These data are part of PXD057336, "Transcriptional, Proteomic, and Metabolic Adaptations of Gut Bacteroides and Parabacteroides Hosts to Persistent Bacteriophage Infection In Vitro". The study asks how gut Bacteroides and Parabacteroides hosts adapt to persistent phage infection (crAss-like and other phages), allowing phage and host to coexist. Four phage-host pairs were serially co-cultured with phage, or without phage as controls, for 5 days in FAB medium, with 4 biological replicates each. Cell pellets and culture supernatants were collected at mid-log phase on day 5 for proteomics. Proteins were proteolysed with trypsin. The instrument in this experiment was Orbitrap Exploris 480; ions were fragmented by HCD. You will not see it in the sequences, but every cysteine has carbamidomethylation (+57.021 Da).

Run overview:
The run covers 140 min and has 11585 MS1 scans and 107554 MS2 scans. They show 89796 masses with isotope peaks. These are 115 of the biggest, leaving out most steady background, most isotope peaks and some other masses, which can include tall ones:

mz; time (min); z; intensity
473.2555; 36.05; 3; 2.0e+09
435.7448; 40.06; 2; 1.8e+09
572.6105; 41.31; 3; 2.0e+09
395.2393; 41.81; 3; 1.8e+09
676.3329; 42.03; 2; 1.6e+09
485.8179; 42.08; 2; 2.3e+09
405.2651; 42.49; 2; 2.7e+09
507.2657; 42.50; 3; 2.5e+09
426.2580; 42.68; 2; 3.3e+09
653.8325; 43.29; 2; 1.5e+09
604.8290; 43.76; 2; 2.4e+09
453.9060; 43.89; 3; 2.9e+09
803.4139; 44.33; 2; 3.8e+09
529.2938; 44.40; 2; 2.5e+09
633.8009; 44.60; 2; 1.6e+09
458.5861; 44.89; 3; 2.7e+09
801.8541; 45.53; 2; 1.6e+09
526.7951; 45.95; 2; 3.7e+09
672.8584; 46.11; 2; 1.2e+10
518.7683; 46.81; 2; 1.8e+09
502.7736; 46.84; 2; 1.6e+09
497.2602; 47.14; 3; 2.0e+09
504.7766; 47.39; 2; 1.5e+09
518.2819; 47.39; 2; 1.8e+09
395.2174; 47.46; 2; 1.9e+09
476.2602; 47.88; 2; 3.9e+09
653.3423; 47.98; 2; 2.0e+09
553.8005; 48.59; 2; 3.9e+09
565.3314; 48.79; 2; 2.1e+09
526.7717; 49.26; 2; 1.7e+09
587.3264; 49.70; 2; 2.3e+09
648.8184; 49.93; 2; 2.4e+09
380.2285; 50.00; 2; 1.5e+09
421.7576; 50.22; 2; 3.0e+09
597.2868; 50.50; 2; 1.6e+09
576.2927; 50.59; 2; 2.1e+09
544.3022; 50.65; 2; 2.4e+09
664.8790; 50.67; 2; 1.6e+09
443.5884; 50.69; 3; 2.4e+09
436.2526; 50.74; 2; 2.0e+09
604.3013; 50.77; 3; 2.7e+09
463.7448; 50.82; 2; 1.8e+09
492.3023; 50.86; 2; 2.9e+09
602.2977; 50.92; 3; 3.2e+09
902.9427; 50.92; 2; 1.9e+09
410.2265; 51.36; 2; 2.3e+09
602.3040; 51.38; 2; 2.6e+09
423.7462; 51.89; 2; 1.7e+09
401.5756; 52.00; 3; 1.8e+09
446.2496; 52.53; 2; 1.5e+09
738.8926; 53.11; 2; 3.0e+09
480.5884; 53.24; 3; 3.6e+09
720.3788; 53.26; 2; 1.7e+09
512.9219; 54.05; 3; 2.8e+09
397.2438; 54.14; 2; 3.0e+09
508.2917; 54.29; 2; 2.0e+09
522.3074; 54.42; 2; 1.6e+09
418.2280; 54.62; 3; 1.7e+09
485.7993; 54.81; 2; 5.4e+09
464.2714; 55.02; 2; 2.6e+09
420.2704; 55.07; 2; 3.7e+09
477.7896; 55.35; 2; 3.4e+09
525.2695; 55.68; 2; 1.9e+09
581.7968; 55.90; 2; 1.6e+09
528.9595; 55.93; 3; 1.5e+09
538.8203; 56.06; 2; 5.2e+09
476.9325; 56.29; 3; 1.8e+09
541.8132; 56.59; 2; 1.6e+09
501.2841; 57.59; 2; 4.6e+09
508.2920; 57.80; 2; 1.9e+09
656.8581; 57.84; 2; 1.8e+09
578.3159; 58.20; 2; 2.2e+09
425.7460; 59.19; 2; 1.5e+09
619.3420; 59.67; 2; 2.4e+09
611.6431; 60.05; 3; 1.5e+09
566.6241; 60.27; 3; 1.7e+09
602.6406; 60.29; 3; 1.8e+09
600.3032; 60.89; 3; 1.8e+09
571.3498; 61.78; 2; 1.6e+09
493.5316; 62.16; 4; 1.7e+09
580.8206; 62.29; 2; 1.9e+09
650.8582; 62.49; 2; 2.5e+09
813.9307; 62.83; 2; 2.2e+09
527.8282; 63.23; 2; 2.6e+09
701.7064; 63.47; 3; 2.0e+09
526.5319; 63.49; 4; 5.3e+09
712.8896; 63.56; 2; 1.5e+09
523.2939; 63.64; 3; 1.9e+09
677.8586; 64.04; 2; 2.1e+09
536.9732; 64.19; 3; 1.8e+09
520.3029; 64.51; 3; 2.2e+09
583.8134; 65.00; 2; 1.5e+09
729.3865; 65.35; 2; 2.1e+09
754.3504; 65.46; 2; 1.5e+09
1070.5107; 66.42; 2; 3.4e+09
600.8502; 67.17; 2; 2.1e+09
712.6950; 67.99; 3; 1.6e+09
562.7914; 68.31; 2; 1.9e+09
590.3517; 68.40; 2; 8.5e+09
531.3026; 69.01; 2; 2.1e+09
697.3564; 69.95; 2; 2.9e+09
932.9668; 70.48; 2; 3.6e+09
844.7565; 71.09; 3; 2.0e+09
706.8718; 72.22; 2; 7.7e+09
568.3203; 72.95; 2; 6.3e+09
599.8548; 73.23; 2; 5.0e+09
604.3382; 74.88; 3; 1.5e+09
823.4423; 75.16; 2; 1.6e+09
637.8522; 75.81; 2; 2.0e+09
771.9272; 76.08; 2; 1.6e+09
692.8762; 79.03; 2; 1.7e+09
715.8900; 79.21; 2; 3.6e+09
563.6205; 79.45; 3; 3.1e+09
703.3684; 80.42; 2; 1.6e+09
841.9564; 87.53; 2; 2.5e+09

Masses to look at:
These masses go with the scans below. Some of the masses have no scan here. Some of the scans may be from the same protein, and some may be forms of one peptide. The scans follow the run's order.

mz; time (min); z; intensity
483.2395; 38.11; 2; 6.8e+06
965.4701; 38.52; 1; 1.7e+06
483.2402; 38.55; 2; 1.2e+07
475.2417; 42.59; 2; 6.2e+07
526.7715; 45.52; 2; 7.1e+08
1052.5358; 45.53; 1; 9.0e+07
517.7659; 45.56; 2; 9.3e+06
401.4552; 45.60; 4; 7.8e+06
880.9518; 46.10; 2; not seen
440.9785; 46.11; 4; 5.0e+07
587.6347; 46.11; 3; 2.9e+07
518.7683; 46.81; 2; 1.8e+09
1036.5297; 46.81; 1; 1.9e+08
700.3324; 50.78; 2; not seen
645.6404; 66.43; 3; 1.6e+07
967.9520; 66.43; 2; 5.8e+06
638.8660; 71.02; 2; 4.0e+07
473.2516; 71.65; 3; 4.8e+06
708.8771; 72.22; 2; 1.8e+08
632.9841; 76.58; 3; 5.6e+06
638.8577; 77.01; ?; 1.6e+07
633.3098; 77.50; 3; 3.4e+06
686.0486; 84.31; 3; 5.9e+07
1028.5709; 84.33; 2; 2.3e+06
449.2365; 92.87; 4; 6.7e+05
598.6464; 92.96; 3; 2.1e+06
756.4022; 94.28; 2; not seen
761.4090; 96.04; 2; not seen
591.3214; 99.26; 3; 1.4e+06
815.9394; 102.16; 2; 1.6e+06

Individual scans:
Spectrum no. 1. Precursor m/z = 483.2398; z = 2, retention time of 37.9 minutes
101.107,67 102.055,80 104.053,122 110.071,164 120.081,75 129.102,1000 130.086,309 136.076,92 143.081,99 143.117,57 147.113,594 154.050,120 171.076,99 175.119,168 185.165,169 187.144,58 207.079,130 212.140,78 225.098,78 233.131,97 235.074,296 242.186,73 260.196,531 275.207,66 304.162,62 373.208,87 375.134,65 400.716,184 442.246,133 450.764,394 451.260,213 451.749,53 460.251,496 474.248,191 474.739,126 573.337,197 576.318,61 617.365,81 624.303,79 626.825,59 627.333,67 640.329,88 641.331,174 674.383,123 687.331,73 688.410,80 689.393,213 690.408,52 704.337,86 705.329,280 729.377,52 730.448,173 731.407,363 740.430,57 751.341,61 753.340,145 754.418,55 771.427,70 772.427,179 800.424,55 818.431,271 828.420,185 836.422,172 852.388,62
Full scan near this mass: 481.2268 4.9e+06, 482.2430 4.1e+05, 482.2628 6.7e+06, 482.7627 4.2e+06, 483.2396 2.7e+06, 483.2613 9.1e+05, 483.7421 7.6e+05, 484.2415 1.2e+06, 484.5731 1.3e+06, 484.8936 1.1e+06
Ranked matches:
1) M[+15.9949]SGTIGVER, 0.99
Peak annotations: 102.055 [imm E], 104.053 [imm M], 171.076 [b(2)-CH4SO], 175.119 [y(1)], 207.079 [a(2)], 235.074 [b(2)], 304.162 [y(2)], 375.134 [b(4)-H2O], 400.716 [y(8)-H2O²⁺], 442.246 [y(4)-H2O], 460.251 [y(4)], 573.337 [y(5)], 674.383 [y(6)], 731.407 [y(7)], 800.424 [y(8)-H2O], 818.431 [y(8)]

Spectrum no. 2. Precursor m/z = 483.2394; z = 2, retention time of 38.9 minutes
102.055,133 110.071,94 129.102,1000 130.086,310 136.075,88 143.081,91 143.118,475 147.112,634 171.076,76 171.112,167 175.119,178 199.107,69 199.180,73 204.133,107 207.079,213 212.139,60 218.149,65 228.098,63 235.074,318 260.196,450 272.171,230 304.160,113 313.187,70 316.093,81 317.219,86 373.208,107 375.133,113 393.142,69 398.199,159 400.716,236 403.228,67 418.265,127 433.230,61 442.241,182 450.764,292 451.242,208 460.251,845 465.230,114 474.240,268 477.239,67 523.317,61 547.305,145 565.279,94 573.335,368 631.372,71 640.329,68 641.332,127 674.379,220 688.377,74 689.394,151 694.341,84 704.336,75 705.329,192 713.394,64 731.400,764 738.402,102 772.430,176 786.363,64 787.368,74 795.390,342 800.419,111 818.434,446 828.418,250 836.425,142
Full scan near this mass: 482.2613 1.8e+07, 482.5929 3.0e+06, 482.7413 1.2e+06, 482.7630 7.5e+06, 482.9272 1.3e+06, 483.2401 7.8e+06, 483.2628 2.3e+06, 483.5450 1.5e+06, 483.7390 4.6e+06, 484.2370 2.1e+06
The same precursor as scan 1. Recurring here: that scan's b(2), y(1), y(2), y(4), y(5), y(6), y(7) and y(8).
Ranked matches:
1) M[+15.9949]SGTIGVER, 0.99
Peak annotations: 102.055 [imm E], 171.076 [b(2)-CH4SO], 175.119 [y(1)], 207.079 [a(2)], 228.098 [b(3)-CH4SO], 235.074 [b(2)], 304.160 [y(2)], 375.133 [b(4)-H2O], 393.142 [b(4)], 400.716 [y(8)-H2O²⁺], 403.228 [y(3)], 442.241 [y(4)-H2O], 451.242 [precursor-CH4SO²⁺], 460.251 [y(4)], 573.335 [y(5)], 674.379 [y(6)], 713.394 [y(7)-H2O], 731.400 [y(7)], 800.419 [y(8)-H2O], 818.434 [y(8)]

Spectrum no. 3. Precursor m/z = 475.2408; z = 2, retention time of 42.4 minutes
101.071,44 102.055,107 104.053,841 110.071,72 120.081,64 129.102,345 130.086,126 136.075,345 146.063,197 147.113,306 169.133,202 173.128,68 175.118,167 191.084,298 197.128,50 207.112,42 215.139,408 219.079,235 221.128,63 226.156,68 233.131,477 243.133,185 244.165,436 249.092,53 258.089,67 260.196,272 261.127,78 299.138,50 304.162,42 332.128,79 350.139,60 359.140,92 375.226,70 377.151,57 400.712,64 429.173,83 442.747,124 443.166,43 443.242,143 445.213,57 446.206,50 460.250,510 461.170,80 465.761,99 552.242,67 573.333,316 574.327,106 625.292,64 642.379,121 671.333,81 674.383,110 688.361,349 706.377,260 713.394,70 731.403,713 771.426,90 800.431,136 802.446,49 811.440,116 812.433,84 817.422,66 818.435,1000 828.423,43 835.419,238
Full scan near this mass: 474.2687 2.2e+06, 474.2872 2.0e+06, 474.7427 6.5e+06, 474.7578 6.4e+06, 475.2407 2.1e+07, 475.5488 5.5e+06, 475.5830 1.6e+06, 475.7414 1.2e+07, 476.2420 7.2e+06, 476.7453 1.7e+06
Compared with scan 2, the neutral mass is about 16.00 Da lighter. The peaks in common include that scan's y(1), y(2), y(4), y(5), y(6), y(7) and y(8). Shifted by that mass: that scan's b(2) to 219.079, b(4) to 377.151.
Ranked matches:
1) MSGTIGVER, 0.99
Peak annotations: 102.055 [imm E], 104.053 [imm M], 175.118 [y(1)], 191.084 [a(2)], 197.128 [int. TI-H2O], 215.139 [int. TI], 219.079 [b(2)], 258.089 [b(3)-H2O], 304.162 [y(2)], 359.140 [b(4)-H2O], 377.151 [b(4)], 400.712 [y(8)-H2O²⁺], 460.250 [y(4)], 573.333 [y(5)], 674.383 [y(6)], 713.394 [y(7)-H2O], 731.403 [y(7)], 800.431 [y(8)-H2O], 818.435 [y(8)]

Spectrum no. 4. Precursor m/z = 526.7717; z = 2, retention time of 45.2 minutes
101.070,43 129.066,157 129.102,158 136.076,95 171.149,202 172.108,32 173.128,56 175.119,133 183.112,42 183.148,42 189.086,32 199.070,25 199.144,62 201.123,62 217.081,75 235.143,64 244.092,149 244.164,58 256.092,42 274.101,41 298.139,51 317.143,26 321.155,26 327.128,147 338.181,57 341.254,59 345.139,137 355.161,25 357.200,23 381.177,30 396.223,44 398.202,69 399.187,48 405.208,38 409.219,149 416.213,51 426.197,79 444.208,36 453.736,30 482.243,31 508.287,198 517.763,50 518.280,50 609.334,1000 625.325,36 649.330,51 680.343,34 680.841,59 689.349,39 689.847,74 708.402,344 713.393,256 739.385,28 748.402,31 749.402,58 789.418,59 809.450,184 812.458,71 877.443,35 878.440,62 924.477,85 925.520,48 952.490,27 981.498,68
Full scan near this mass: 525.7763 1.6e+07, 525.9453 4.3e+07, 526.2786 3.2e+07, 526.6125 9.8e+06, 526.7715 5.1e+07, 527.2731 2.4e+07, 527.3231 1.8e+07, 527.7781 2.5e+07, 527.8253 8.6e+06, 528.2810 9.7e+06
Ranked matches:
1) AGDTVTVAYR, 0.99
Peak annotations: 101.070 [a(2)], 129.066 [b(2)], 136.076 [imm Y], 173.128 [int. TV-CO], 175.119 [y(1)], 183.112 [int. TV-H2O], 189.086 [int. DT-CO], 199.070 [int. DT-H2O], 201.123 [int. TV], 217.081 [int. DT], 244.092 [b(3)], 256.092 [int. GDT-H2O], 274.101 [int. GDT], 317.143 [a(4)], 321.155 [y(2)-NH3], 327.128 [b(4)-H2O], 338.181 [y(2)], 345.139 [b(4)], 396.223 [y(7)-H2O²⁺], 409.219 [y(3)], 416.213 [a(5)], 426.197 [b(5)-H2O], 444.208 [b(5)], 453.736 [y(8)-H2O²⁺], 482.243 [y(9)-H2O²⁺], 508.287 [y(4)], 517.763 [precursor-H2O²⁺], 609.334 [y(5)], 708.402 [y(6)], 809.450 [y(7)], 924.477 [y(8)], 981.498 [y(9)]
Likely co-fragmented peptide: VVEAGNKEVMITER, charge 3, m/z 525.61; its peaks: 199.144 [b(2)], 405.208 [y(3)], 649.330 [y(5)], 748.402 [y(6)], 877.443 [y(7)]

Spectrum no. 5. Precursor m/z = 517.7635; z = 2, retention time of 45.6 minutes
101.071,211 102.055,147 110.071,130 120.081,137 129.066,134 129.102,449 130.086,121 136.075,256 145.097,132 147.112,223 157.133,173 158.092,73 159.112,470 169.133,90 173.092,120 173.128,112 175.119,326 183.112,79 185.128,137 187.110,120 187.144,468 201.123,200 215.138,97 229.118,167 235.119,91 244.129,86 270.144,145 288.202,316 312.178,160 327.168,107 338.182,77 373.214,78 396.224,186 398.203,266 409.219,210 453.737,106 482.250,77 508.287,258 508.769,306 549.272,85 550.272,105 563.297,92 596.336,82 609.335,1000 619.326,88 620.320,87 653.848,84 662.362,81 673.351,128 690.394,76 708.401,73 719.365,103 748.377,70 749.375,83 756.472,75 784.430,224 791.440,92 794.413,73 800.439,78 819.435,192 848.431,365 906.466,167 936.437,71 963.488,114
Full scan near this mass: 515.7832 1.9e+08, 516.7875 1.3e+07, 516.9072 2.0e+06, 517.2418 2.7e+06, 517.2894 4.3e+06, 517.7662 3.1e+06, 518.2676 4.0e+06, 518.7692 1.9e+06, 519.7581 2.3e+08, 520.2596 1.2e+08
Against scan 4, the neutral mass is about 18.02 Da lighter. The peaks in common include scan 4's b(2), y(1), y(2), y(3), y(4), y(5) and y(6). Shifted by that mass: scan 4's y(7) to 791.440, y(8) to 906.466, y(9) to 963.488.
Ranked matches:
1) AGDT[-18.0106]VTVAYR, 0.85
2) AGD[-18.0106]TVTVAYR, 0.05
Peak annotations (top candidate): 101.071 [a(2)], 129.066 [b(2)], 136.075 [imm Y], 158.092 [y(1)-NH3], 175.119 [y(1)], 338.182 [y(2)], 396.224 [y(7)²⁺], 409.219 [y(3)], 453.737 [y(8)²⁺], 482.250 [y(9)²⁺], 508.287 [y(4)], 609.335 [y(5)], 690.394 [y(6)-H2O], 708.401 [y(6)], 791.440 [y(7)], 906.466 [y(8)], 963.488 [y(9)]

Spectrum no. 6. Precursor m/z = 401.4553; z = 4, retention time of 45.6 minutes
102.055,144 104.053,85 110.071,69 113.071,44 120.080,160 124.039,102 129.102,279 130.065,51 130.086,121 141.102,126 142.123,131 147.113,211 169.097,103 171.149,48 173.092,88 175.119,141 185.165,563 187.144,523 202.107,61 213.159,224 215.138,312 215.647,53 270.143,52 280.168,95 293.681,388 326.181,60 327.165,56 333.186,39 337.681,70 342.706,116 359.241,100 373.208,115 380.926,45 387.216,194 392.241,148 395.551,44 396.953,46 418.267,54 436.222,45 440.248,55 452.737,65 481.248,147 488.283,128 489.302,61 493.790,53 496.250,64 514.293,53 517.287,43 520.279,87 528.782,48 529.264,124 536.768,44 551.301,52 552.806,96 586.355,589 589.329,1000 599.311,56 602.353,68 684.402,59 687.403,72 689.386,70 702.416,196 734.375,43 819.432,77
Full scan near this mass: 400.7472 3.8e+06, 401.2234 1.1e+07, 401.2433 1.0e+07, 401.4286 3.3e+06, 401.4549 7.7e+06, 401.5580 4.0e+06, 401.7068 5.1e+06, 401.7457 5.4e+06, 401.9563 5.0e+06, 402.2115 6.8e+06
Ranked matches:
1) QRLDEGMVDEVRR, 0.90
Peak annotations: 102.055 [imm E], 104.053 [imm M], 175.119 [y(1)], 215.647 [y(3)²⁺], 280.168 [y(4)²⁺], 337.681 [y(5)²⁺], 387.216 [y(6)²⁺], 396.953 [precursor-H2O⁴⁺], 452.737 [y(7)²⁺], 481.248 [y(8)²⁺], 496.250 [b(4)-NH3], 536.768 [y(9)-H2O²⁺]

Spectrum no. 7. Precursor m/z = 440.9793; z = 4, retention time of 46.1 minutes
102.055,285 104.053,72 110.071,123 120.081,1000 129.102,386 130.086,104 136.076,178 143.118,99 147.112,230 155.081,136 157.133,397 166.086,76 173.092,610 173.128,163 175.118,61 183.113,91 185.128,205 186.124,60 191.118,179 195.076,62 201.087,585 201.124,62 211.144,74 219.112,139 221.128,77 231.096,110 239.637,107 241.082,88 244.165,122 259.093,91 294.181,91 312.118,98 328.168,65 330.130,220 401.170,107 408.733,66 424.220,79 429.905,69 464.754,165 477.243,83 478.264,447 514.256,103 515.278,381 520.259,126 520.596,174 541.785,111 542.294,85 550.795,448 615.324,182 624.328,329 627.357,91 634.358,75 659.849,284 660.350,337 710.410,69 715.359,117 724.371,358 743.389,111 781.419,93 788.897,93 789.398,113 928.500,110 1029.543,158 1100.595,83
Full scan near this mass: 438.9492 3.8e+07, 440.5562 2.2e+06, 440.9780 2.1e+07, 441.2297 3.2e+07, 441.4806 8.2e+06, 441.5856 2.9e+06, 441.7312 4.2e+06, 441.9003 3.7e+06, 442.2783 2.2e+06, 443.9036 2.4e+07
Ranked matches:
1) IAEEAFATGKQHPSFK, 0.99
Peak annotations: 102.055 [imm E], 110.071 [imm H], 120.081 [imm F], 129.102 [y(1)-H2O], 130.086 [y(1)-NH3], 147.112 [y(1)], 155.081 [int. AT-H2O], 157.133 [a(2)], 173.092 [int. AT], 185.128 [b(2)], 186.124 [int. GK], 191.118 [int. AF-CO], 201.087 [int. AE], 219.112 [int. AF], 231.096 [int. EE-CO], 239.637 [y(4)²⁺], 241.082 [int. EE-H2O], 259.093 [int. EE], 294.181 [y(2)], 312.118 [int. AEE-H2O], 330.130 [int. AEE], 401.170 [int. AEEA], 464.754 [y(8)²⁺], 478.264 [y(4)], 514.256 [b(5)], 515.278 [y(9)²⁺], 541.785 [y(10)-H2O²⁺], 550.795 [y(10)²⁺], 615.324 [y(5)], 624.328 [y(11)²⁺], 659.849 [y(12)²⁺], 660.350 [y(12)²⁺+i], 715.359 [y(13)-H2O²⁺], 724.371 [y(13)²⁺], 743.389 [y(6)], 788.897 [y(14)²⁺], 789.398 [y(14)²⁺+i], 928.500 [y(8)], 1029.543 [y(9)], 1100.595 [y(10)]

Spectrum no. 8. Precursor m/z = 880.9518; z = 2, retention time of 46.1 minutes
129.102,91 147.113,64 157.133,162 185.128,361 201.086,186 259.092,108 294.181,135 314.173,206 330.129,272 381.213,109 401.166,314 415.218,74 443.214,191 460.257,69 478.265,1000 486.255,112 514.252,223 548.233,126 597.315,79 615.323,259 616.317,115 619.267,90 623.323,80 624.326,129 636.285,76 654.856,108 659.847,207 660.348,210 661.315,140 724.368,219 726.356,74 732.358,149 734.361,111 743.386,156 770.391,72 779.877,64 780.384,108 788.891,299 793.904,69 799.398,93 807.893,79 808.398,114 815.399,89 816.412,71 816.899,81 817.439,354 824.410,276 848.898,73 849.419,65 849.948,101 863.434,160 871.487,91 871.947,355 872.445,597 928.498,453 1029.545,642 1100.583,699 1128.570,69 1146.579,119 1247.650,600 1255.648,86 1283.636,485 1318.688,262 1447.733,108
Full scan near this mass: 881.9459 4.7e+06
The same neutral mass as scan 7, in a different charge state and at about the same time. Recurring here: scan 7's y(6), y(8), y(9), y(10), y(11)²⁺, y(12)²⁺, y(13)²⁺ and y(14)²⁺.
Ranked matches:
1) IAEEAFATGKQHPSFK, 0.99
Peak annotations: 129.102 [y(1)-H2O], 147.113 [y(1)], 157.133 [a(2)], 185.128 [b(2)], 201.086 [int. AE], 259.092 [int. EE], 294.181 [y(2)], 314.173 [b(3)], 330.129 [int. AEE], 381.213 [y(3)], 401.166 [int. AEEA], 415.218 [a(4)], 443.214 [b(4)], 460.257 [y(4)-H2O], 478.265 [y(4)], 486.255 [a(5)], 514.252 [b(5)], 597.315 [y(5)-H2O], 615.323 [y(5)], 624.326 [y(11)²⁺], 659.847 [y(12)²⁺], 660.348 [y(12)²⁺+i], 661.315 [b(6)], 724.368 [y(13)²⁺], 726.356 [y(6)-NH3], 732.358 [b(7)], 734.361 [b(14)²⁺], 743.386 [y(6)], 779.877 [y(14)-H2O²⁺], 780.384 [y(14)-NH3²⁺], 788.891 [y(14)²⁺], 807.893 [b(15)²⁺], 808.398 [b(15)²⁺+i], 815.399 [b(8)-H2O], 824.410 [y(15)²⁺], 871.487 [y(7)], 871.947 [precursor-H2O²⁺], 872.445 [precursor-NH3²⁺], 928.498 [y(8)], 1029.545 [y(9)], 1100.583 [y(10)], 1128.570 [b(11)-H2O], 1146.579 [b(11)], 1247.650 [y(11)], 1255.648 [a(12)], 1283.636 [b(12)], 1318.688 [y(12)], 1447.733 [y(13)]

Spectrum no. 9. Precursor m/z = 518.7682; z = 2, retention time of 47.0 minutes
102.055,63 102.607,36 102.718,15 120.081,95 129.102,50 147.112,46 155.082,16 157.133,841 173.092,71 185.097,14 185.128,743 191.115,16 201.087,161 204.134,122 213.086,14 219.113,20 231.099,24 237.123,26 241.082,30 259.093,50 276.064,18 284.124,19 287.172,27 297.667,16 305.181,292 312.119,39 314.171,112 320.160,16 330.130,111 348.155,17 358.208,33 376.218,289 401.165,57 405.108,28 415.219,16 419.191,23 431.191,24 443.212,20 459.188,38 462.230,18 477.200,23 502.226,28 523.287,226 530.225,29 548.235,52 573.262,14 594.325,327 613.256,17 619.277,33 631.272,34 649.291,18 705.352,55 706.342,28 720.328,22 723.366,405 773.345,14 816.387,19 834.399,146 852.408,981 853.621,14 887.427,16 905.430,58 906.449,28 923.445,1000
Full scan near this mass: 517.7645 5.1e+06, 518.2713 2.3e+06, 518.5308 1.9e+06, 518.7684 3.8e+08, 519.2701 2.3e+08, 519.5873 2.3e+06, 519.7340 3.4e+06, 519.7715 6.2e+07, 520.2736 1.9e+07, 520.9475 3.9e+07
Relative to scan 7, this peptide measures about 724.37 Da lighter. Shared peaks include that scan's b(2) and y(1). Shifted by that mass, divided by the ion's charge: that scan's y(8) to 204.134 (y(2) here), y(9) to 305.181 (y(3) here), y(10) to 376.218 (y(4) here), y(12)²⁺ to 297.667 (y(6)²⁺ here).
Ranked matches:
1) IAEEAFATGK, 0.99
Peak annotations: 102.055 [imm E], 120.081 [imm F], 129.102 [y(1)-H2O], 147.112 [y(1)], 155.082 [int. AT-H2O], 157.133 [a(2)], 173.092 [int. AT], 185.128 [b(2)], 201.087 [int. AE], 204.134 [y(2)], 219.113 [int. AF], 231.099 [int. EE-CO], 241.082 [int. EE-H2O], 259.093 [int. EE], 287.172 [y(3)-H2O], 297.667 [y(6)²⁺], 305.181 [y(3)], 312.119 [int. AEE-H2O], 314.171 [b(3)], 320.160 [int. FAT], 330.130 [int. AEE], 348.155 [int. EAF], 358.208 [y(4)-H2O], 376.218 [y(4)], 401.165 [int. AEEA], 415.219 [a(4)], 419.191 [int. EAFA], 443.212 [b(4)], 462.230 [y(9)²⁺], 477.200 [int. EEAF], 523.287 [y(5)], 594.325 [y(6)], 705.352 [y(7)-H2O], 706.342 [y(7)-NH3], 723.366 [y(7)], 834.399 [y(8)-H2O], 852.408 [y(8)], 905.430 [y(9)-H2O], 923.445 [y(9)]

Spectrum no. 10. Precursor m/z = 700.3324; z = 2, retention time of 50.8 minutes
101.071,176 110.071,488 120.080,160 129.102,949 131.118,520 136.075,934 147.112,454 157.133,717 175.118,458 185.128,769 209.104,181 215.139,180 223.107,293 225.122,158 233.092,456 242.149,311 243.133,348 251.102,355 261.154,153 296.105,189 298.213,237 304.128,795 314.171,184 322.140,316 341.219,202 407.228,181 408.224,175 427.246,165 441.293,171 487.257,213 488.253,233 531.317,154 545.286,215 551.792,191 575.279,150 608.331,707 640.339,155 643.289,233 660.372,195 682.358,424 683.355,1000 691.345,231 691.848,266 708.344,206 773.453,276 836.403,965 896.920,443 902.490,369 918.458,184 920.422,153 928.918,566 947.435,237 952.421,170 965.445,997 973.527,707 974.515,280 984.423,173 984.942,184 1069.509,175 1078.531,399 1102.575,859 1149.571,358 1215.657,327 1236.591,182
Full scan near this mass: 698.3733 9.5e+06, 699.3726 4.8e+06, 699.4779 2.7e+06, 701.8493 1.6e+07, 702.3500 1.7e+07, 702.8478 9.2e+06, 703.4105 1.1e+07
Ranked matches:
1) YSAIEGAYHFNK, 0.99
Peak annotations: 110.071 [imm H], 120.080 [imm F], 129.102 [y(1)-H2O], 136.075 [imm Y], 147.112 [y(1)], 223.107 [a(2)], 233.092 [b(2)-H2O], 251.102 [b(2)], 261.154 [y(2)], 304.128 [b(3)-H2O], 314.171 [int. AIE], 322.140 [b(3)], 408.224 [y(3)], 545.286 [y(4)], 575.279 [y(10)²⁺], 708.344 [y(5)], 836.403 [y(7)], 947.435 [y(8)-H2O], 965.445 [y(8)], 1078.531 [y(9)], 1149.571 [y(10)], 1236.591 [y(11)]
Likely co-fragmented peptide: ALIEAELEQQKK, charge 2, m/z 700.39; its peaks: 185.128 [b(2)], 298.213 [b(3)], 773.453 [y(6)], 902.490 [y(7)], 973.527 [y(8)], 1102.575 [y(9)], 1215.657 [y(10)]

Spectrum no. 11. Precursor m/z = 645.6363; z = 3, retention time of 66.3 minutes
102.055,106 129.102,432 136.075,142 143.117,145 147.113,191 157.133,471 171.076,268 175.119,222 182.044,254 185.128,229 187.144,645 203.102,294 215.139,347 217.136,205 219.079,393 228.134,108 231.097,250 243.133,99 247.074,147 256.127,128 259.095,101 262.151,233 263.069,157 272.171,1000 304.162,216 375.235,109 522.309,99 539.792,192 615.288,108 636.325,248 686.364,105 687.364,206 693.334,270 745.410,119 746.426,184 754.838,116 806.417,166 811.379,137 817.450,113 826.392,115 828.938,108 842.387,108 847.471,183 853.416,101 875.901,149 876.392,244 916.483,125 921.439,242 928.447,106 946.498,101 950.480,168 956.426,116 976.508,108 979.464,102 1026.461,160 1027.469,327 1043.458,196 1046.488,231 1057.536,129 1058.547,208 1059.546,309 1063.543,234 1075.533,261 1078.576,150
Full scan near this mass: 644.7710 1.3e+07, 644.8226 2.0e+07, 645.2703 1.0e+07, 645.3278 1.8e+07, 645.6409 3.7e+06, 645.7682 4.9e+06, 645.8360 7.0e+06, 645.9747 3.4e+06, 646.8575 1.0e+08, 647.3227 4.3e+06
Ranked matches:
1) AIEIEEYYAHTPVDER, 0.90
Peak annotations: 102.055 [imm E], 136.075 [imm Y], 157.133 [a(2)], 175.119 [y(1)], 185.128 [b(2)], 304.162 [y(2)], 754.838 [y(12)²⁺], 811.379 [y(13)²⁺], 853.416 [y(7)], 875.901 [y(14)²⁺]

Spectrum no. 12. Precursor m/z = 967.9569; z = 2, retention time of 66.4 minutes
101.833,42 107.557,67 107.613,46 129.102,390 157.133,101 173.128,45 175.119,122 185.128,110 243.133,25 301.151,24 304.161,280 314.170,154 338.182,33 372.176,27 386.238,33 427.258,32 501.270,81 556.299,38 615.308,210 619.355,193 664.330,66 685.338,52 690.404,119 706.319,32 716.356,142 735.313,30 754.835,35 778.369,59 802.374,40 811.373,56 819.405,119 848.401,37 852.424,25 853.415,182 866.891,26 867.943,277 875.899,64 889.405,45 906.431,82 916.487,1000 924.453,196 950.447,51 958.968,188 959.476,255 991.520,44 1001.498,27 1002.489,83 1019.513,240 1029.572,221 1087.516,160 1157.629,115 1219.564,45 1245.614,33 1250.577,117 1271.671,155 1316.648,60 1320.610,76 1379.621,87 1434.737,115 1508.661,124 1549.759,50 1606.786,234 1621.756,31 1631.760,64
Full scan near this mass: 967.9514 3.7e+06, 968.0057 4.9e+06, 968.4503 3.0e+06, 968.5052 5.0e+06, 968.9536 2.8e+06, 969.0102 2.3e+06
The same neutral mass as scan 11, in a different charge state and at about the same time. The peaks in common include that scan's b(2), y(1), y(2), y(7), y(12)²⁺, y(13)²⁺ and y(14)²⁺.
Ranked matches:
1) AIEIEEYYAHTPVDER, 0.99
Peak annotations: 157.133 [a(2)], 175.119 [y(1)], 185.128 [b(2)], 304.161 [y(2)], 314.170 [b(3)], 372.176 [int. EIE], 427.258 [b(4)], 556.299 [b(5)], 615.308 [y(5)], 685.338 [b(6)], 716.356 [y(6)], 754.835 [y(12)²⁺], 802.374 [y(13)-H2O²⁺], 811.373 [y(13)²⁺], 848.401 [b(7)], 853.415 [y(7)], 866.891 [y(14)-H2O²⁺], 875.899 [y(14)²⁺], 924.453 [y(8)], 1087.516 [y(9)], 1219.564 [b(10)], 1250.577 [y(10)], 1320.610 [b(11)], 1379.621 [y(11)], 1508.661 [y(12)], 1621.756 [y(13)], 1631.760 [b(14)]
Likely co-fragmented peptide: SLKGDYNQLPEAPALYR, charge 2, m/z 968.00; its peaks: 338.182 [y(2)], 386.238 [b(4)], 501.270 [b(5)], 619.355 [y(5)], 664.330 [b(6)], 778.369 [b(7)], 906.431 [b(8)], 916.487 [y(8)], 1019.513 [b(9)], 1029.572 [y(9)], 1157.629 [y(10)], 1245.614 [b(11)], 1271.671 [y(11)], 1316.648 [b(12)], 1434.737 [y(12)], 1549.759 [y(13)], 1606.786 [y(14)]

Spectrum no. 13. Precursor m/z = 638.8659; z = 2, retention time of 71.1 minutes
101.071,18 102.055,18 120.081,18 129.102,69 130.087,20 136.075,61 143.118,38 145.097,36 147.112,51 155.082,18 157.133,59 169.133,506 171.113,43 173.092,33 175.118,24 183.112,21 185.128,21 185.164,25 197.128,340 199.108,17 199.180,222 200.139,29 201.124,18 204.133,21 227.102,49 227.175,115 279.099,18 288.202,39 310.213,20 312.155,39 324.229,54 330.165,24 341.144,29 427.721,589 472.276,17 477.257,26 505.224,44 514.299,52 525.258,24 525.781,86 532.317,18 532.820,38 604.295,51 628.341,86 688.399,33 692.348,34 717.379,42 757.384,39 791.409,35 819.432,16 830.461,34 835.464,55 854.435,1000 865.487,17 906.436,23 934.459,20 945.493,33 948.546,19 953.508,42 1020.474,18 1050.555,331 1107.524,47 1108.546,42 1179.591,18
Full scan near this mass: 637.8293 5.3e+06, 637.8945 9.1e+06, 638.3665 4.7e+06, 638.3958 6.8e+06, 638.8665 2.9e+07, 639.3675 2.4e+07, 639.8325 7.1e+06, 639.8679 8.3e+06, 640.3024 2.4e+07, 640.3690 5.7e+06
Ranked matches:
1) LLPVPENPELR, 0.99
Peak annotations: 102.055 [imm E], 169.133 [int. PV-CO], 175.118 [y(1)], 197.128 [int. PV], 199.108 [int. PE-CO], 199.180 [a(2)], 227.102 [int. PE], 227.175 [b(2)], 288.202 [y(2)], 310.213 [int. LPV], 324.229 [b(3)], 341.144 [int. PEN], 427.721 [y(7)²⁺], 477.257 [y(8)²⁺], 514.299 [y(4)], 525.781 [y(9)²⁺], 628.341 [y(5)], 757.384 [y(6)], 854.435 [y(7)], 953.508 [y(8)], 1050.555 [y(9)]
Likely co-fragmented peptide: LSELFATQQLK, charge 2, m/z 639.36; its peaks: 147.112 [y(1)], 201.124 [b(2)], 330.165 [b(3)], 688.399 [y(6)], 835.464 [y(7)], 948.546 [y(8)]

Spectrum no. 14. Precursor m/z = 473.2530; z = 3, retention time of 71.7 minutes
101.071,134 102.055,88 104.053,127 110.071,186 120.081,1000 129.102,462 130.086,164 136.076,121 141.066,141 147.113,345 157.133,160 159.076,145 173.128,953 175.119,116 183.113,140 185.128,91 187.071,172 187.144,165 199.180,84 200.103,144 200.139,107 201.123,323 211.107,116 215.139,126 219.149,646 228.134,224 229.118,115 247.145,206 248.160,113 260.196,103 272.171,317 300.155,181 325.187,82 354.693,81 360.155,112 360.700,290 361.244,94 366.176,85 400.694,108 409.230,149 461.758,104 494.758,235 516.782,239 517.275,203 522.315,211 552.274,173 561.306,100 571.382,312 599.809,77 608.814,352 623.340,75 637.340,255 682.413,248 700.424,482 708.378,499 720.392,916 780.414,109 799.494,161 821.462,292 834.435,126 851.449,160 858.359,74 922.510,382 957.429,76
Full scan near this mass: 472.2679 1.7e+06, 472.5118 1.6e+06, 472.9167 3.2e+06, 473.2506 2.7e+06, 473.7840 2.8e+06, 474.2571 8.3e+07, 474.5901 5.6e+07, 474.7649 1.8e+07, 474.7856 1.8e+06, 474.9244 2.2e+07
Ranked matches:
1) SLIDHAYEEVLK isolated at M+1, 0.99
Peak annotations: 102.055 [imm E], 110.071 [imm H], 129.102 [y(1)-H2O], 130.086 [y(1)-NH3], 136.076 [imm Y], 147.113 [y(1)], 173.128 [a(2)], 183.113 [b(2)-H2O], 201.123 [b(2)], 260.196 [y(2)], 366.176 [int. IDH], 494.758 [y(8)²⁺], 552.274 [y(9)²⁺], 599.809 [y(10)-H2O²⁺], 608.814 [y(10)²⁺], 780.414 [y(6)], 851.449 [y(7)]

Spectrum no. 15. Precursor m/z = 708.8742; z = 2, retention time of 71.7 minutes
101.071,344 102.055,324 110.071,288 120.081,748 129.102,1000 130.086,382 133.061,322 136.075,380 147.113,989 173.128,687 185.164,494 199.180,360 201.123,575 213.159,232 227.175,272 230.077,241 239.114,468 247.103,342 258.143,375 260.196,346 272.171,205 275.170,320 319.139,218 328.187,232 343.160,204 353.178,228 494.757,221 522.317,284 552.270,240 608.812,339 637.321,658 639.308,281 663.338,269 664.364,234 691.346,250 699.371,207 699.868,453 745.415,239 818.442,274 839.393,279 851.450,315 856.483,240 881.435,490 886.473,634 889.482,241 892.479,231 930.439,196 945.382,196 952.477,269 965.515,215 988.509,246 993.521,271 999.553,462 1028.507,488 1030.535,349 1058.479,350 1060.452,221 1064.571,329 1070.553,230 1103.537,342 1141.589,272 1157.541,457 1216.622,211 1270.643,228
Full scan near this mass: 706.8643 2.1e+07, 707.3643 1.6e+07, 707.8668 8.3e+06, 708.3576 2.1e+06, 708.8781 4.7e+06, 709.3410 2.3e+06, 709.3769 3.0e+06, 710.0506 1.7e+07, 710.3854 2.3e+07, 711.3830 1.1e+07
Ranked matches:
1) SLIDHAYEEVLK, 0.99
Peak annotations: 102.055 [imm E], 110.071 [imm H], 129.102 [y(1)-H2O], 130.086 [y(1)-NH3], 136.075 [imm Y], 147.113 [y(1)], 173.128 [a(2)], 201.123 [b(2)], 260.196 [y(2)], 494.757 [y(8)²⁺], 552.270 [y(9)²⁺], 608.812 [y(10)²⁺], 699.868 [precursor-H2O²⁺], 851.450 [y(7)], 988.509 [y(8)], 1058.479 [b(9)], 1103.537 [y(9)], 1157.541 [b(10)], 1216.622 [y(10)]

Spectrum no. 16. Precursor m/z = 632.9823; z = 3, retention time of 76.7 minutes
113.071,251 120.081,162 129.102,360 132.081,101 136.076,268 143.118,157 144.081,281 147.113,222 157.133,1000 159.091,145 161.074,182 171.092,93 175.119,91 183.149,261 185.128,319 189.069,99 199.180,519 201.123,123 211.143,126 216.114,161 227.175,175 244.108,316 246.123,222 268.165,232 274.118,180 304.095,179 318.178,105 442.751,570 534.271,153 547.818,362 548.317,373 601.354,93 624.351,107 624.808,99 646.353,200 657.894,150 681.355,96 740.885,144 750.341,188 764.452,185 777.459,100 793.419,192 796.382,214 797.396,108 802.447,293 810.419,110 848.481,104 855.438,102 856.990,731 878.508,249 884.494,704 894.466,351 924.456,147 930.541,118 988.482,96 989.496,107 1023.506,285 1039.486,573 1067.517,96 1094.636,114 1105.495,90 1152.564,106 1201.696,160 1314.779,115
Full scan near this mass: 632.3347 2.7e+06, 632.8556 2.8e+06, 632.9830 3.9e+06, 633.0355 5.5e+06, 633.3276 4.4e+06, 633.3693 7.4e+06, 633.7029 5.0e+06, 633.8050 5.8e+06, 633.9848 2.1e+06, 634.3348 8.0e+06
Ranked matches:
1) GMDLGTGKDLIDYTVNGK, 0.90
Peak annotations: 129.102 [y(1)-H2O], 136.076 [imm Y], 147.113 [y(1)], 161.074 [a(2)], 189.069 [b(2)], 304.095 [b(3)], 318.178 [y(3)], 681.355 [y(6)], 740.885 [y(14)²⁺], 796.382 [y(7)], 988.482 [b(10)]
Likely co-fragmented peptide: GWETFTDAAIR, charge 2, m/z 633.81; its peaks: 175.119 [y(1)], 244.108 [b(2)], 646.353 [y(6)], 793.419 [y(7)], 894.466 [y(8)], 1023.506 [y(9)]

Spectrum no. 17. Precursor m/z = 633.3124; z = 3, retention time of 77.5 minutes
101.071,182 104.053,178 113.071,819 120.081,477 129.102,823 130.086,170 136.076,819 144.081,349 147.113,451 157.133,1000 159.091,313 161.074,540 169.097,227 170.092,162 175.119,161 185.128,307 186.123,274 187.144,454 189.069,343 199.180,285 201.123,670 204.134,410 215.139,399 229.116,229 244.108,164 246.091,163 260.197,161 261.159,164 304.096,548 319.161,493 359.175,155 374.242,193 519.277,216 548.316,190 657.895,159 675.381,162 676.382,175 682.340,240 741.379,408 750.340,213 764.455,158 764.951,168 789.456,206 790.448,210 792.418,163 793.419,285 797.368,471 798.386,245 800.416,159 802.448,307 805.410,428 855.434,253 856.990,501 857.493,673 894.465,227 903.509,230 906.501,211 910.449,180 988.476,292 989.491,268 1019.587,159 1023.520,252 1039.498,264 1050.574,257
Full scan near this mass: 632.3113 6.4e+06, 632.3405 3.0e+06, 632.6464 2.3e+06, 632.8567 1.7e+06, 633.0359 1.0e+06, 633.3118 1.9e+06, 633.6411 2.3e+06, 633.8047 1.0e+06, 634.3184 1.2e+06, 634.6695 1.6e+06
Against scan 16, this peptide measures about 0.99 Da heavier. Recurring here: that scan's b(2), b(3), b(10) and y(1). Shifted by that mass, divided by the ion's charge: scan 16's y(3) to 319.161, y(6) to 682.340, y(7) to 797.368, y(14)²⁺ to 741.379.
Ranked matches:
1) GMDLGTGKDLIDYTVN[+0.9840]GK, 0.99
Peak annotations: 104.053 [imm M], 129.102 [y(1)-H2O], 130.086 [y(1)-NH3], 136.076 [imm Y], 147.113 [y(1)], 161.074 [a(2)], 186.123 [y(2)-H2O], 189.069 [b(2)], 204.134 [y(2)], 304.096 [b(3)], 319.161 [y(3)], 519.277 [y(5)], 682.340 [y(6)], 741.379 [y(14)²⁺], 797.368 [y(7)], 855.434 [y(16)²⁺], 910.449 [y(8)], 988.476 [b(10)]

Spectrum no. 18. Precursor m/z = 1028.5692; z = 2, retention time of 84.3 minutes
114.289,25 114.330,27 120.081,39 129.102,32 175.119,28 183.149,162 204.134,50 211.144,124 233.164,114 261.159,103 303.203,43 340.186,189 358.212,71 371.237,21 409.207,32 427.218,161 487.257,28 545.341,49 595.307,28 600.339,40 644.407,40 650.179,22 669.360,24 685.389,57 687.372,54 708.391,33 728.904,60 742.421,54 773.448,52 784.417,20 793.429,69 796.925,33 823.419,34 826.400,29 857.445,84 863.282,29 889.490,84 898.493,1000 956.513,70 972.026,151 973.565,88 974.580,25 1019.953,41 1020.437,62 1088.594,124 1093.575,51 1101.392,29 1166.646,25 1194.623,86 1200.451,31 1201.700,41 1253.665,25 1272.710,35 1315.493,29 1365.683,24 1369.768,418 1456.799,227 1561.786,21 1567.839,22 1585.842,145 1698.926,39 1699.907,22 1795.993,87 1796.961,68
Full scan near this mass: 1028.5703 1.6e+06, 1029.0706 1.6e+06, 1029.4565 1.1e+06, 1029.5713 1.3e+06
Ranked matches:
1) IFPIESPAIDSIEVNKVGK, 0.99
Peak annotations: 120.081 [imm F], 129.102 [y(1)-H2O], 183.149 [int. PI-CO], 204.134 [y(2)], 211.144 [int. PI], 233.164 [a(2)], 261.159 [b(2)], 303.203 [y(3)], 340.186 [int. PIE], 358.212 [b(3)], 427.218 [int. PIES], 487.257 [int. FPIE], 545.341 [y(5)], 595.307 [int. PIESPA], 600.339 [b(5)], 644.407 [y(6)], 669.360 [b(6)-H2O], 685.389 [y(13)²⁺], 687.372 [b(6)], 728.904 [y(14)²⁺], 773.448 [y(7)], 784.417 [b(7)], 793.429 [y(15)²⁺], 889.490 [y(17)-H2O²⁺], 898.493 [y(17)²⁺], 972.026 [y(18)²⁺], 973.565 [y(9)], 1088.594 [y(10)], 1272.710 [y(12)], 1369.768 [y(13)], 1456.799 [y(14)], 1567.839 [y(15)-H2O], 1585.842 [y(15)], 1698.926 [y(16)], 1795.993 [y(17)]

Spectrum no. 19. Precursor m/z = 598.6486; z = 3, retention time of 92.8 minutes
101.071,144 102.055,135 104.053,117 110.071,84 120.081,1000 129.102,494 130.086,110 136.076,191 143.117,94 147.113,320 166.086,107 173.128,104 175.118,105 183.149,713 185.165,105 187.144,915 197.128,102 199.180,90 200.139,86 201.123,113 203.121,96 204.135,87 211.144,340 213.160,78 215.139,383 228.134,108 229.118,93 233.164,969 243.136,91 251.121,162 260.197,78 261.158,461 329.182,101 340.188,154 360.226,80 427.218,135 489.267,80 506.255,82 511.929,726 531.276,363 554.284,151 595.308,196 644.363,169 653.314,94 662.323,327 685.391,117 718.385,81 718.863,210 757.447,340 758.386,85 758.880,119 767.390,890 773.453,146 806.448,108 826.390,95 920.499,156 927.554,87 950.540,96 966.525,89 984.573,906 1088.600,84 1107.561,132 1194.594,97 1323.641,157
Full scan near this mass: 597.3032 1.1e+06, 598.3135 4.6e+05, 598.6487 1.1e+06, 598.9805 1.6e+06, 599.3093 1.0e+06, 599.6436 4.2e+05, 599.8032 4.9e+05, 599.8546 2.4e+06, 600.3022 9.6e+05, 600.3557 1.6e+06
Against scan 18, the neutral mass is about 262.20 Da lighter. The peaks in common include scan 18's b(2). Moved by the same mass, divided by the ion's charge: scan 18's y(10) to 826.390 (y(7) here), y(13) to 1107.561 (y(10) here), y(13)²⁺ to 554.284 (y(10)²⁺ here), y(14) to 1194.594 (y(11) here), y(15) to 1323.641 (y(12) here).
Ranked matches:
1) IFPIESPAIDSIEVNK with a sodium ion in place of a proton (+21.982 Da) (unlocalised), 0.90
Peak annotations: 102.055 [imm E], 120.081 [imm F], 129.102 [y(1)-H2O], 130.086 [y(1)-NH3], 147.113 [y(1)], 233.164 [a(2)], 261.158 [b(2)], 340.188 [int. PIE], 360.226 [y(3)], 427.218 [int. PIES], 489.267 [y(4)], 511.929 [y(14)³⁺], 554.284 [y(10)²⁺], 595.308 [int. PIESPA], 653.314 [y(12)-H2O²⁺], 662.323 [y(12)²⁺], 718.863 [y(13)²⁺], 758.386 [y(14)-H2O²⁺], 758.880 [y(14)-NH3²⁺], 767.390 [y(14)²⁺], 826.390 [y(7)], 950.540 [b(9)-H2O], 1107.561 [y(10)], 1194.594 [y(11)], 1323.641 [y(12)]

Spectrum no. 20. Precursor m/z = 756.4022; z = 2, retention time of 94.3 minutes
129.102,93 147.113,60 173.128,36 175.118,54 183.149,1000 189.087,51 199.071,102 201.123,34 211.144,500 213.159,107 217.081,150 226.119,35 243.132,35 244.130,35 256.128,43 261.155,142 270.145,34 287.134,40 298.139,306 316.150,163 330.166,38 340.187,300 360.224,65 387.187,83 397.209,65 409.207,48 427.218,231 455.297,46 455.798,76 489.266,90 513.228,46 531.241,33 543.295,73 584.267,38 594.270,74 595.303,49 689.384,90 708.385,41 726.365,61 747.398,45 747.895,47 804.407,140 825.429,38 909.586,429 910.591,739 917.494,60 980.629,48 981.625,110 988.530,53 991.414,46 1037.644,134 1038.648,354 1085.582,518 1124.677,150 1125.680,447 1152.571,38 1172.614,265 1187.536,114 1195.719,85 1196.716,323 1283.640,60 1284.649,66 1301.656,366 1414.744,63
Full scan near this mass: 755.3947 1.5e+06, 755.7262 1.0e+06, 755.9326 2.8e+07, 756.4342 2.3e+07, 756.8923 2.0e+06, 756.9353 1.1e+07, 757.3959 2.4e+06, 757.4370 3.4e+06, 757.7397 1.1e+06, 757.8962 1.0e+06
Compared with scan 19, this peptide measures about 282.13 Da lighter. The peaks in common include that scan's y(1), y(3) and y(4).
Ranked matches:
1) PIESPAIDSIEVNK, 0.99
Peak annotations: 129.102 [y(1)-H2O], 147.113 [y(1)], 173.128 [int. SI-CO], 183.149 [a(2)], 189.087 [int. ES-CO], 199.071 [int. ES-H2O], 201.123 [int. SI], 211.144 [b(2)], 217.081 [int. ES], 243.132 [int. IE], 244.130 [y(2)-NH3], 256.128 [int. SPA], 261.155 [y(2)], 298.139 [int. IDS-H2O], 316.150 [int. IDS], 330.166 [int. IES], 340.187 [b(3)], 360.224 [y(3)], 387.187 [int. AIDS], 397.209 [int. PAID], 409.207 [b(4)-H2O], 427.218 [b(4)], 489.266 [y(4)], 543.295 [y(10)²⁺], 595.303 [b(6)], 689.384 [y(6)], 708.385 [b(7)], 747.398 [precursor-H2O²⁺], 747.895 [precursor-H2O²⁺+i], 804.407 [y(7)], 917.494 [y(8)], 988.530 [y(9)], 1085.582 [y(10)], 1152.571 [b(11)], 1172.614 [y(11)], 1283.640 [y(12)-H2O], 1284.649 [y(12)-H2O+i], 1301.656 [y(12)], 1414.744 [y(13)]

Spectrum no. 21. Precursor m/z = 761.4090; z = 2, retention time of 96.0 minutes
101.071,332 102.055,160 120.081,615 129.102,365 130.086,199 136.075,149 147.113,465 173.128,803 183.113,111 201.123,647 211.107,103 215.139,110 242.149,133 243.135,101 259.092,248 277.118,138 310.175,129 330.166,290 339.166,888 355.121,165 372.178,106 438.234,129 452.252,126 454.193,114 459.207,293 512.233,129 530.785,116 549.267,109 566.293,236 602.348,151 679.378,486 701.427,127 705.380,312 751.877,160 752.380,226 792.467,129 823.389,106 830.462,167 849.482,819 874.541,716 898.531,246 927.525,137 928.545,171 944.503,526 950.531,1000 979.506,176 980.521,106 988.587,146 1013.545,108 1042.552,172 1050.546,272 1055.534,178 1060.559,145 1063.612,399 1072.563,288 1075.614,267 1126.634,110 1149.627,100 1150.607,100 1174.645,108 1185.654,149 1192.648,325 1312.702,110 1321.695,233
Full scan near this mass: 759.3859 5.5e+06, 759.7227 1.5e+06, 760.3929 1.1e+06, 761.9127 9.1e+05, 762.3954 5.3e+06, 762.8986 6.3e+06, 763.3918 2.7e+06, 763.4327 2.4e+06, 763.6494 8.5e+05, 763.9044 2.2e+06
Ranked matches:
1) SLEELTGILQQYK, 0.99
Peak annotations: 101.071 [imm Q], 102.055 [imm E], 129.102 [y(1)-H2O], 130.086 [y(1)-NH3], 136.075 [imm Y], 147.113 [y(1)], 173.128 [a(2)], 183.113 [b(2)-H2O], 201.123 [b(2)], 215.139 [int. LT], 242.149 [int. LQ], 243.135 [int. LE], 259.092 [int. EE], 310.175 [y(2)], 330.166 [b(3)], 372.178 [int. LEE], 438.234 [y(3)], 459.207 [b(4)], 549.267 [y(4)-NH3], 566.293 [y(4)], 679.378 [y(5)], 792.467 [y(6)], 849.482 [y(7)], 950.531 [y(8)], 1063.612 [y(9)], 1174.645 [y(10)-H2O], 1192.648 [y(10)], 1321.695 [y(11)]

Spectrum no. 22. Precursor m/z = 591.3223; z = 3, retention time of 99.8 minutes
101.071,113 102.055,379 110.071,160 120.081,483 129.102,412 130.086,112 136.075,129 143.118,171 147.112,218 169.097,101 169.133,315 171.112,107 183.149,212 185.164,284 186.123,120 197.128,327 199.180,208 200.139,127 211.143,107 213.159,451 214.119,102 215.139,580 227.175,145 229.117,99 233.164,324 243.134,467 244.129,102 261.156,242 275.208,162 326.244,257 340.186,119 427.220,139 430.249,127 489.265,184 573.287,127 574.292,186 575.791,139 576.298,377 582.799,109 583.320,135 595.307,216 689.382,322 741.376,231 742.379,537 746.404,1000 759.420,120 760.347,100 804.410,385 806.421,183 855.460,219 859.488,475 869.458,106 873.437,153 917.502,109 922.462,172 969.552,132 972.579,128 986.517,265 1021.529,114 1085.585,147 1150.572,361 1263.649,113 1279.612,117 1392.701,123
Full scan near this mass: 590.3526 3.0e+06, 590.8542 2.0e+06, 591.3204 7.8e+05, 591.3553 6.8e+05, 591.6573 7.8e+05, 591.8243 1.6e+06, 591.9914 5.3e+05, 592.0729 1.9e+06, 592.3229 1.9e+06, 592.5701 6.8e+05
Compared with scan 19, this peptide measures about 21.98 Da lighter. Shared peaks include that scan's b(2), y(1) and y(4). Shifted by that mass: that scan's y(7) to 804.410, y(10) to 1085.585.
Ranked matches:
1) IFPIESPAIDSIEVNK, 0.85
2) none of these, 0.15
Peak annotations: 102.055 [imm E], 120.081 [imm F], 129.102 [y(1)-H2O], 130.086 [y(1)-NH3], 147.112 [y(1)], 233.164 [a(2)], 244.129 [y(2)-NH3], 261.156 [b(2)], 489.265 [y(4)], 689.382 [y(6)], 804.410 [y(7)], 855.460 [b(8)], 917.502 [y(8)], 1085.585 [y(10)]

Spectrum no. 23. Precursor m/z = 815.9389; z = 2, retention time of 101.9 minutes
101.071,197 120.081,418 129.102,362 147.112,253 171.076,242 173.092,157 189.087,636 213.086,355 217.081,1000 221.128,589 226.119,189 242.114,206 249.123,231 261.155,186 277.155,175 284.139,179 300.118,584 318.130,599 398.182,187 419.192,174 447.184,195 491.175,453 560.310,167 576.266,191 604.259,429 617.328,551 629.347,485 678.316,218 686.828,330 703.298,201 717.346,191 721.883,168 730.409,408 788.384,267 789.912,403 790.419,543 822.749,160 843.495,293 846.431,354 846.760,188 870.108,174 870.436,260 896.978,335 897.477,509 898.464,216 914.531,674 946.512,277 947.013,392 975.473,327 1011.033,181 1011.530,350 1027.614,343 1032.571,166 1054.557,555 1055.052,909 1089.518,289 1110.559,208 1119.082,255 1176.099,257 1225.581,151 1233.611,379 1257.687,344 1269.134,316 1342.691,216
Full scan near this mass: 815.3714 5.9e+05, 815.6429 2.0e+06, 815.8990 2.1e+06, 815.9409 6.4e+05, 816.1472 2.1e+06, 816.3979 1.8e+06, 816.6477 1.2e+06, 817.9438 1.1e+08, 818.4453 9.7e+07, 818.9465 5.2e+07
Ranked matches:
1) PDYDLIAILGPTASGK, 0.99
Peak annotations: 129.102 [y(1)-H2O], 147.112 [y(1)], 213.086 [b(2)], 491.175 [b(4)], 560.310 [y(6)], 576.266 [a(5)], 604.259 [b(5)], 617.328 [y(7)], 717.346 [b(6)], 730.409 [y(8)], 788.384 [b(7)], 843.495 [y(9)], 914.531 [y(10)], 1027.614 [y(11)]

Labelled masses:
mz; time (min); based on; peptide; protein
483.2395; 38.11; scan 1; M[+15.9949]SGTIGVER; a variant or close relative of rplS
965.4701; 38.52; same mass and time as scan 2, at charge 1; M[+15.9949]SGTIGVER; a variant or close relative of rplS
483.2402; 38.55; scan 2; M[+15.9949]SGTIGVER; a variant or close relative of rplS
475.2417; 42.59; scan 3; MSGTIGVER; a variant or close relative of rplS
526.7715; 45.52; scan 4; AGDTVTVAYR; rplS
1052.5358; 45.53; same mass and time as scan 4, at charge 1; AGDTVTVAYR; rplS
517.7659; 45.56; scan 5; AGDT[-18.0106]VTVAYR (site uncertain); rplS
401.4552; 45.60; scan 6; QRLDEGMVDEVRR; tRNA dimethylallyltransferase (A0A6N2WKL8)
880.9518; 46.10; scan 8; IAEEAFATGKQHPSFK; rplS
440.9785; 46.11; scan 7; IAEEAFATGKQHPSFK; rplS
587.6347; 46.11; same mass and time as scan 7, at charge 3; IAEEAFATGKQHPSFK; rplS
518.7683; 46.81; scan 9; IAEEAFATGK; rplS
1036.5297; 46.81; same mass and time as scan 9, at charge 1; IAEEAFATGK; rplS
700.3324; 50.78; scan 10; YSAIEGAYHFNK; MmcQ/YjbR family DNA-binding protein (A0A6N2VC15)
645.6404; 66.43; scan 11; AIEIEEYYAHTPVDER; tRNA dimethylallyltransferase (A0A6N2WKL8)
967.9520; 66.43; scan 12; AIEIEEYYAHTPVDER; tRNA dimethylallyltransferase (A0A6N2WKL8)
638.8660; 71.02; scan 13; LLPVPENPELR; tRNA dimethylallyltransferase (A0A6N2WKL8)
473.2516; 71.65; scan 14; SLIDHAYEEVLK isolated at M+1; MmcQ/YjbR family DNA-binding protein (A0A6N2VC15)
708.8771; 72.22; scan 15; SLIDHAYEEVLK; MmcQ/YjbR family DNA-binding protein (A0A6N2VC15)
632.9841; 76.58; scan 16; GMDLGTGKDLIDYTVNGK; tRNA dimethylallyltransferase (A0A6N2WKL8)
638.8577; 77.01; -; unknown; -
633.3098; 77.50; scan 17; GMDLGTGKDLIDYTVN[+0.9840]GK; tRNA dimethylallyltransferase (A0A6N2WKL8)
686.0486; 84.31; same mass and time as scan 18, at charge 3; IFPIESPAIDSIEVNKVGK; rplS
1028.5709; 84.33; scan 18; IFPIESPAIDSIEVNKVGK; rplS
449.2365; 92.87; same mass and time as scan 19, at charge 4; IFPIESPAIDSIEVNK, carrying a sodium ion in place of a proton (+21.982 Da) at an undetermined site; rplS
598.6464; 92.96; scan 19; IFPIESPAIDSIEVNK with a sodium ion in place of a proton (+21.982 Da) (unlocalised); rplS
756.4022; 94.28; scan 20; PIESPAIDSIEVNK; rplS
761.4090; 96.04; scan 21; SLEELTGILQQYK; tRNA dimethylallyltransferase (A0A6N2WKL8)
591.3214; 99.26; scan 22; IFPIESPAIDSIEVNK; rplS
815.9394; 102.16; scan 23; PDYDLIAILGPTASGK; tRNA dimethylallyltransferase (A0A6N2WKL8)

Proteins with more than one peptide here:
- Scans 1, 2, 3, 4, 5, 7, 8, 9, 18, 19, 20 and 22: 7 peptides of Large ribosomal subunit protein bL19 (rplS, Q8A4V8, Bacteroides thetaiotaomicron) or of its close relatives.
- Scans 6, 11, 12, 13, 16, 17, 21 and 23: 6 peptides of tRNA dimethylallyltransferase (miaA_2, A0A6N2WKL8, Bacteroides intestinalis). These scans cover residues 2-17, 43-60, 118-128, 135-147, 164-179 and 208-220 of its 306 residues.
- Scans 10, 14 and 15: 2 peptides of MmcQ/YjbR family DNA-binding protein (BILFYP9_02535, A0A6N2VC15, Bacteroides intestinalis). These scans cover residues 63-74 and 93-104 of its 118 residues.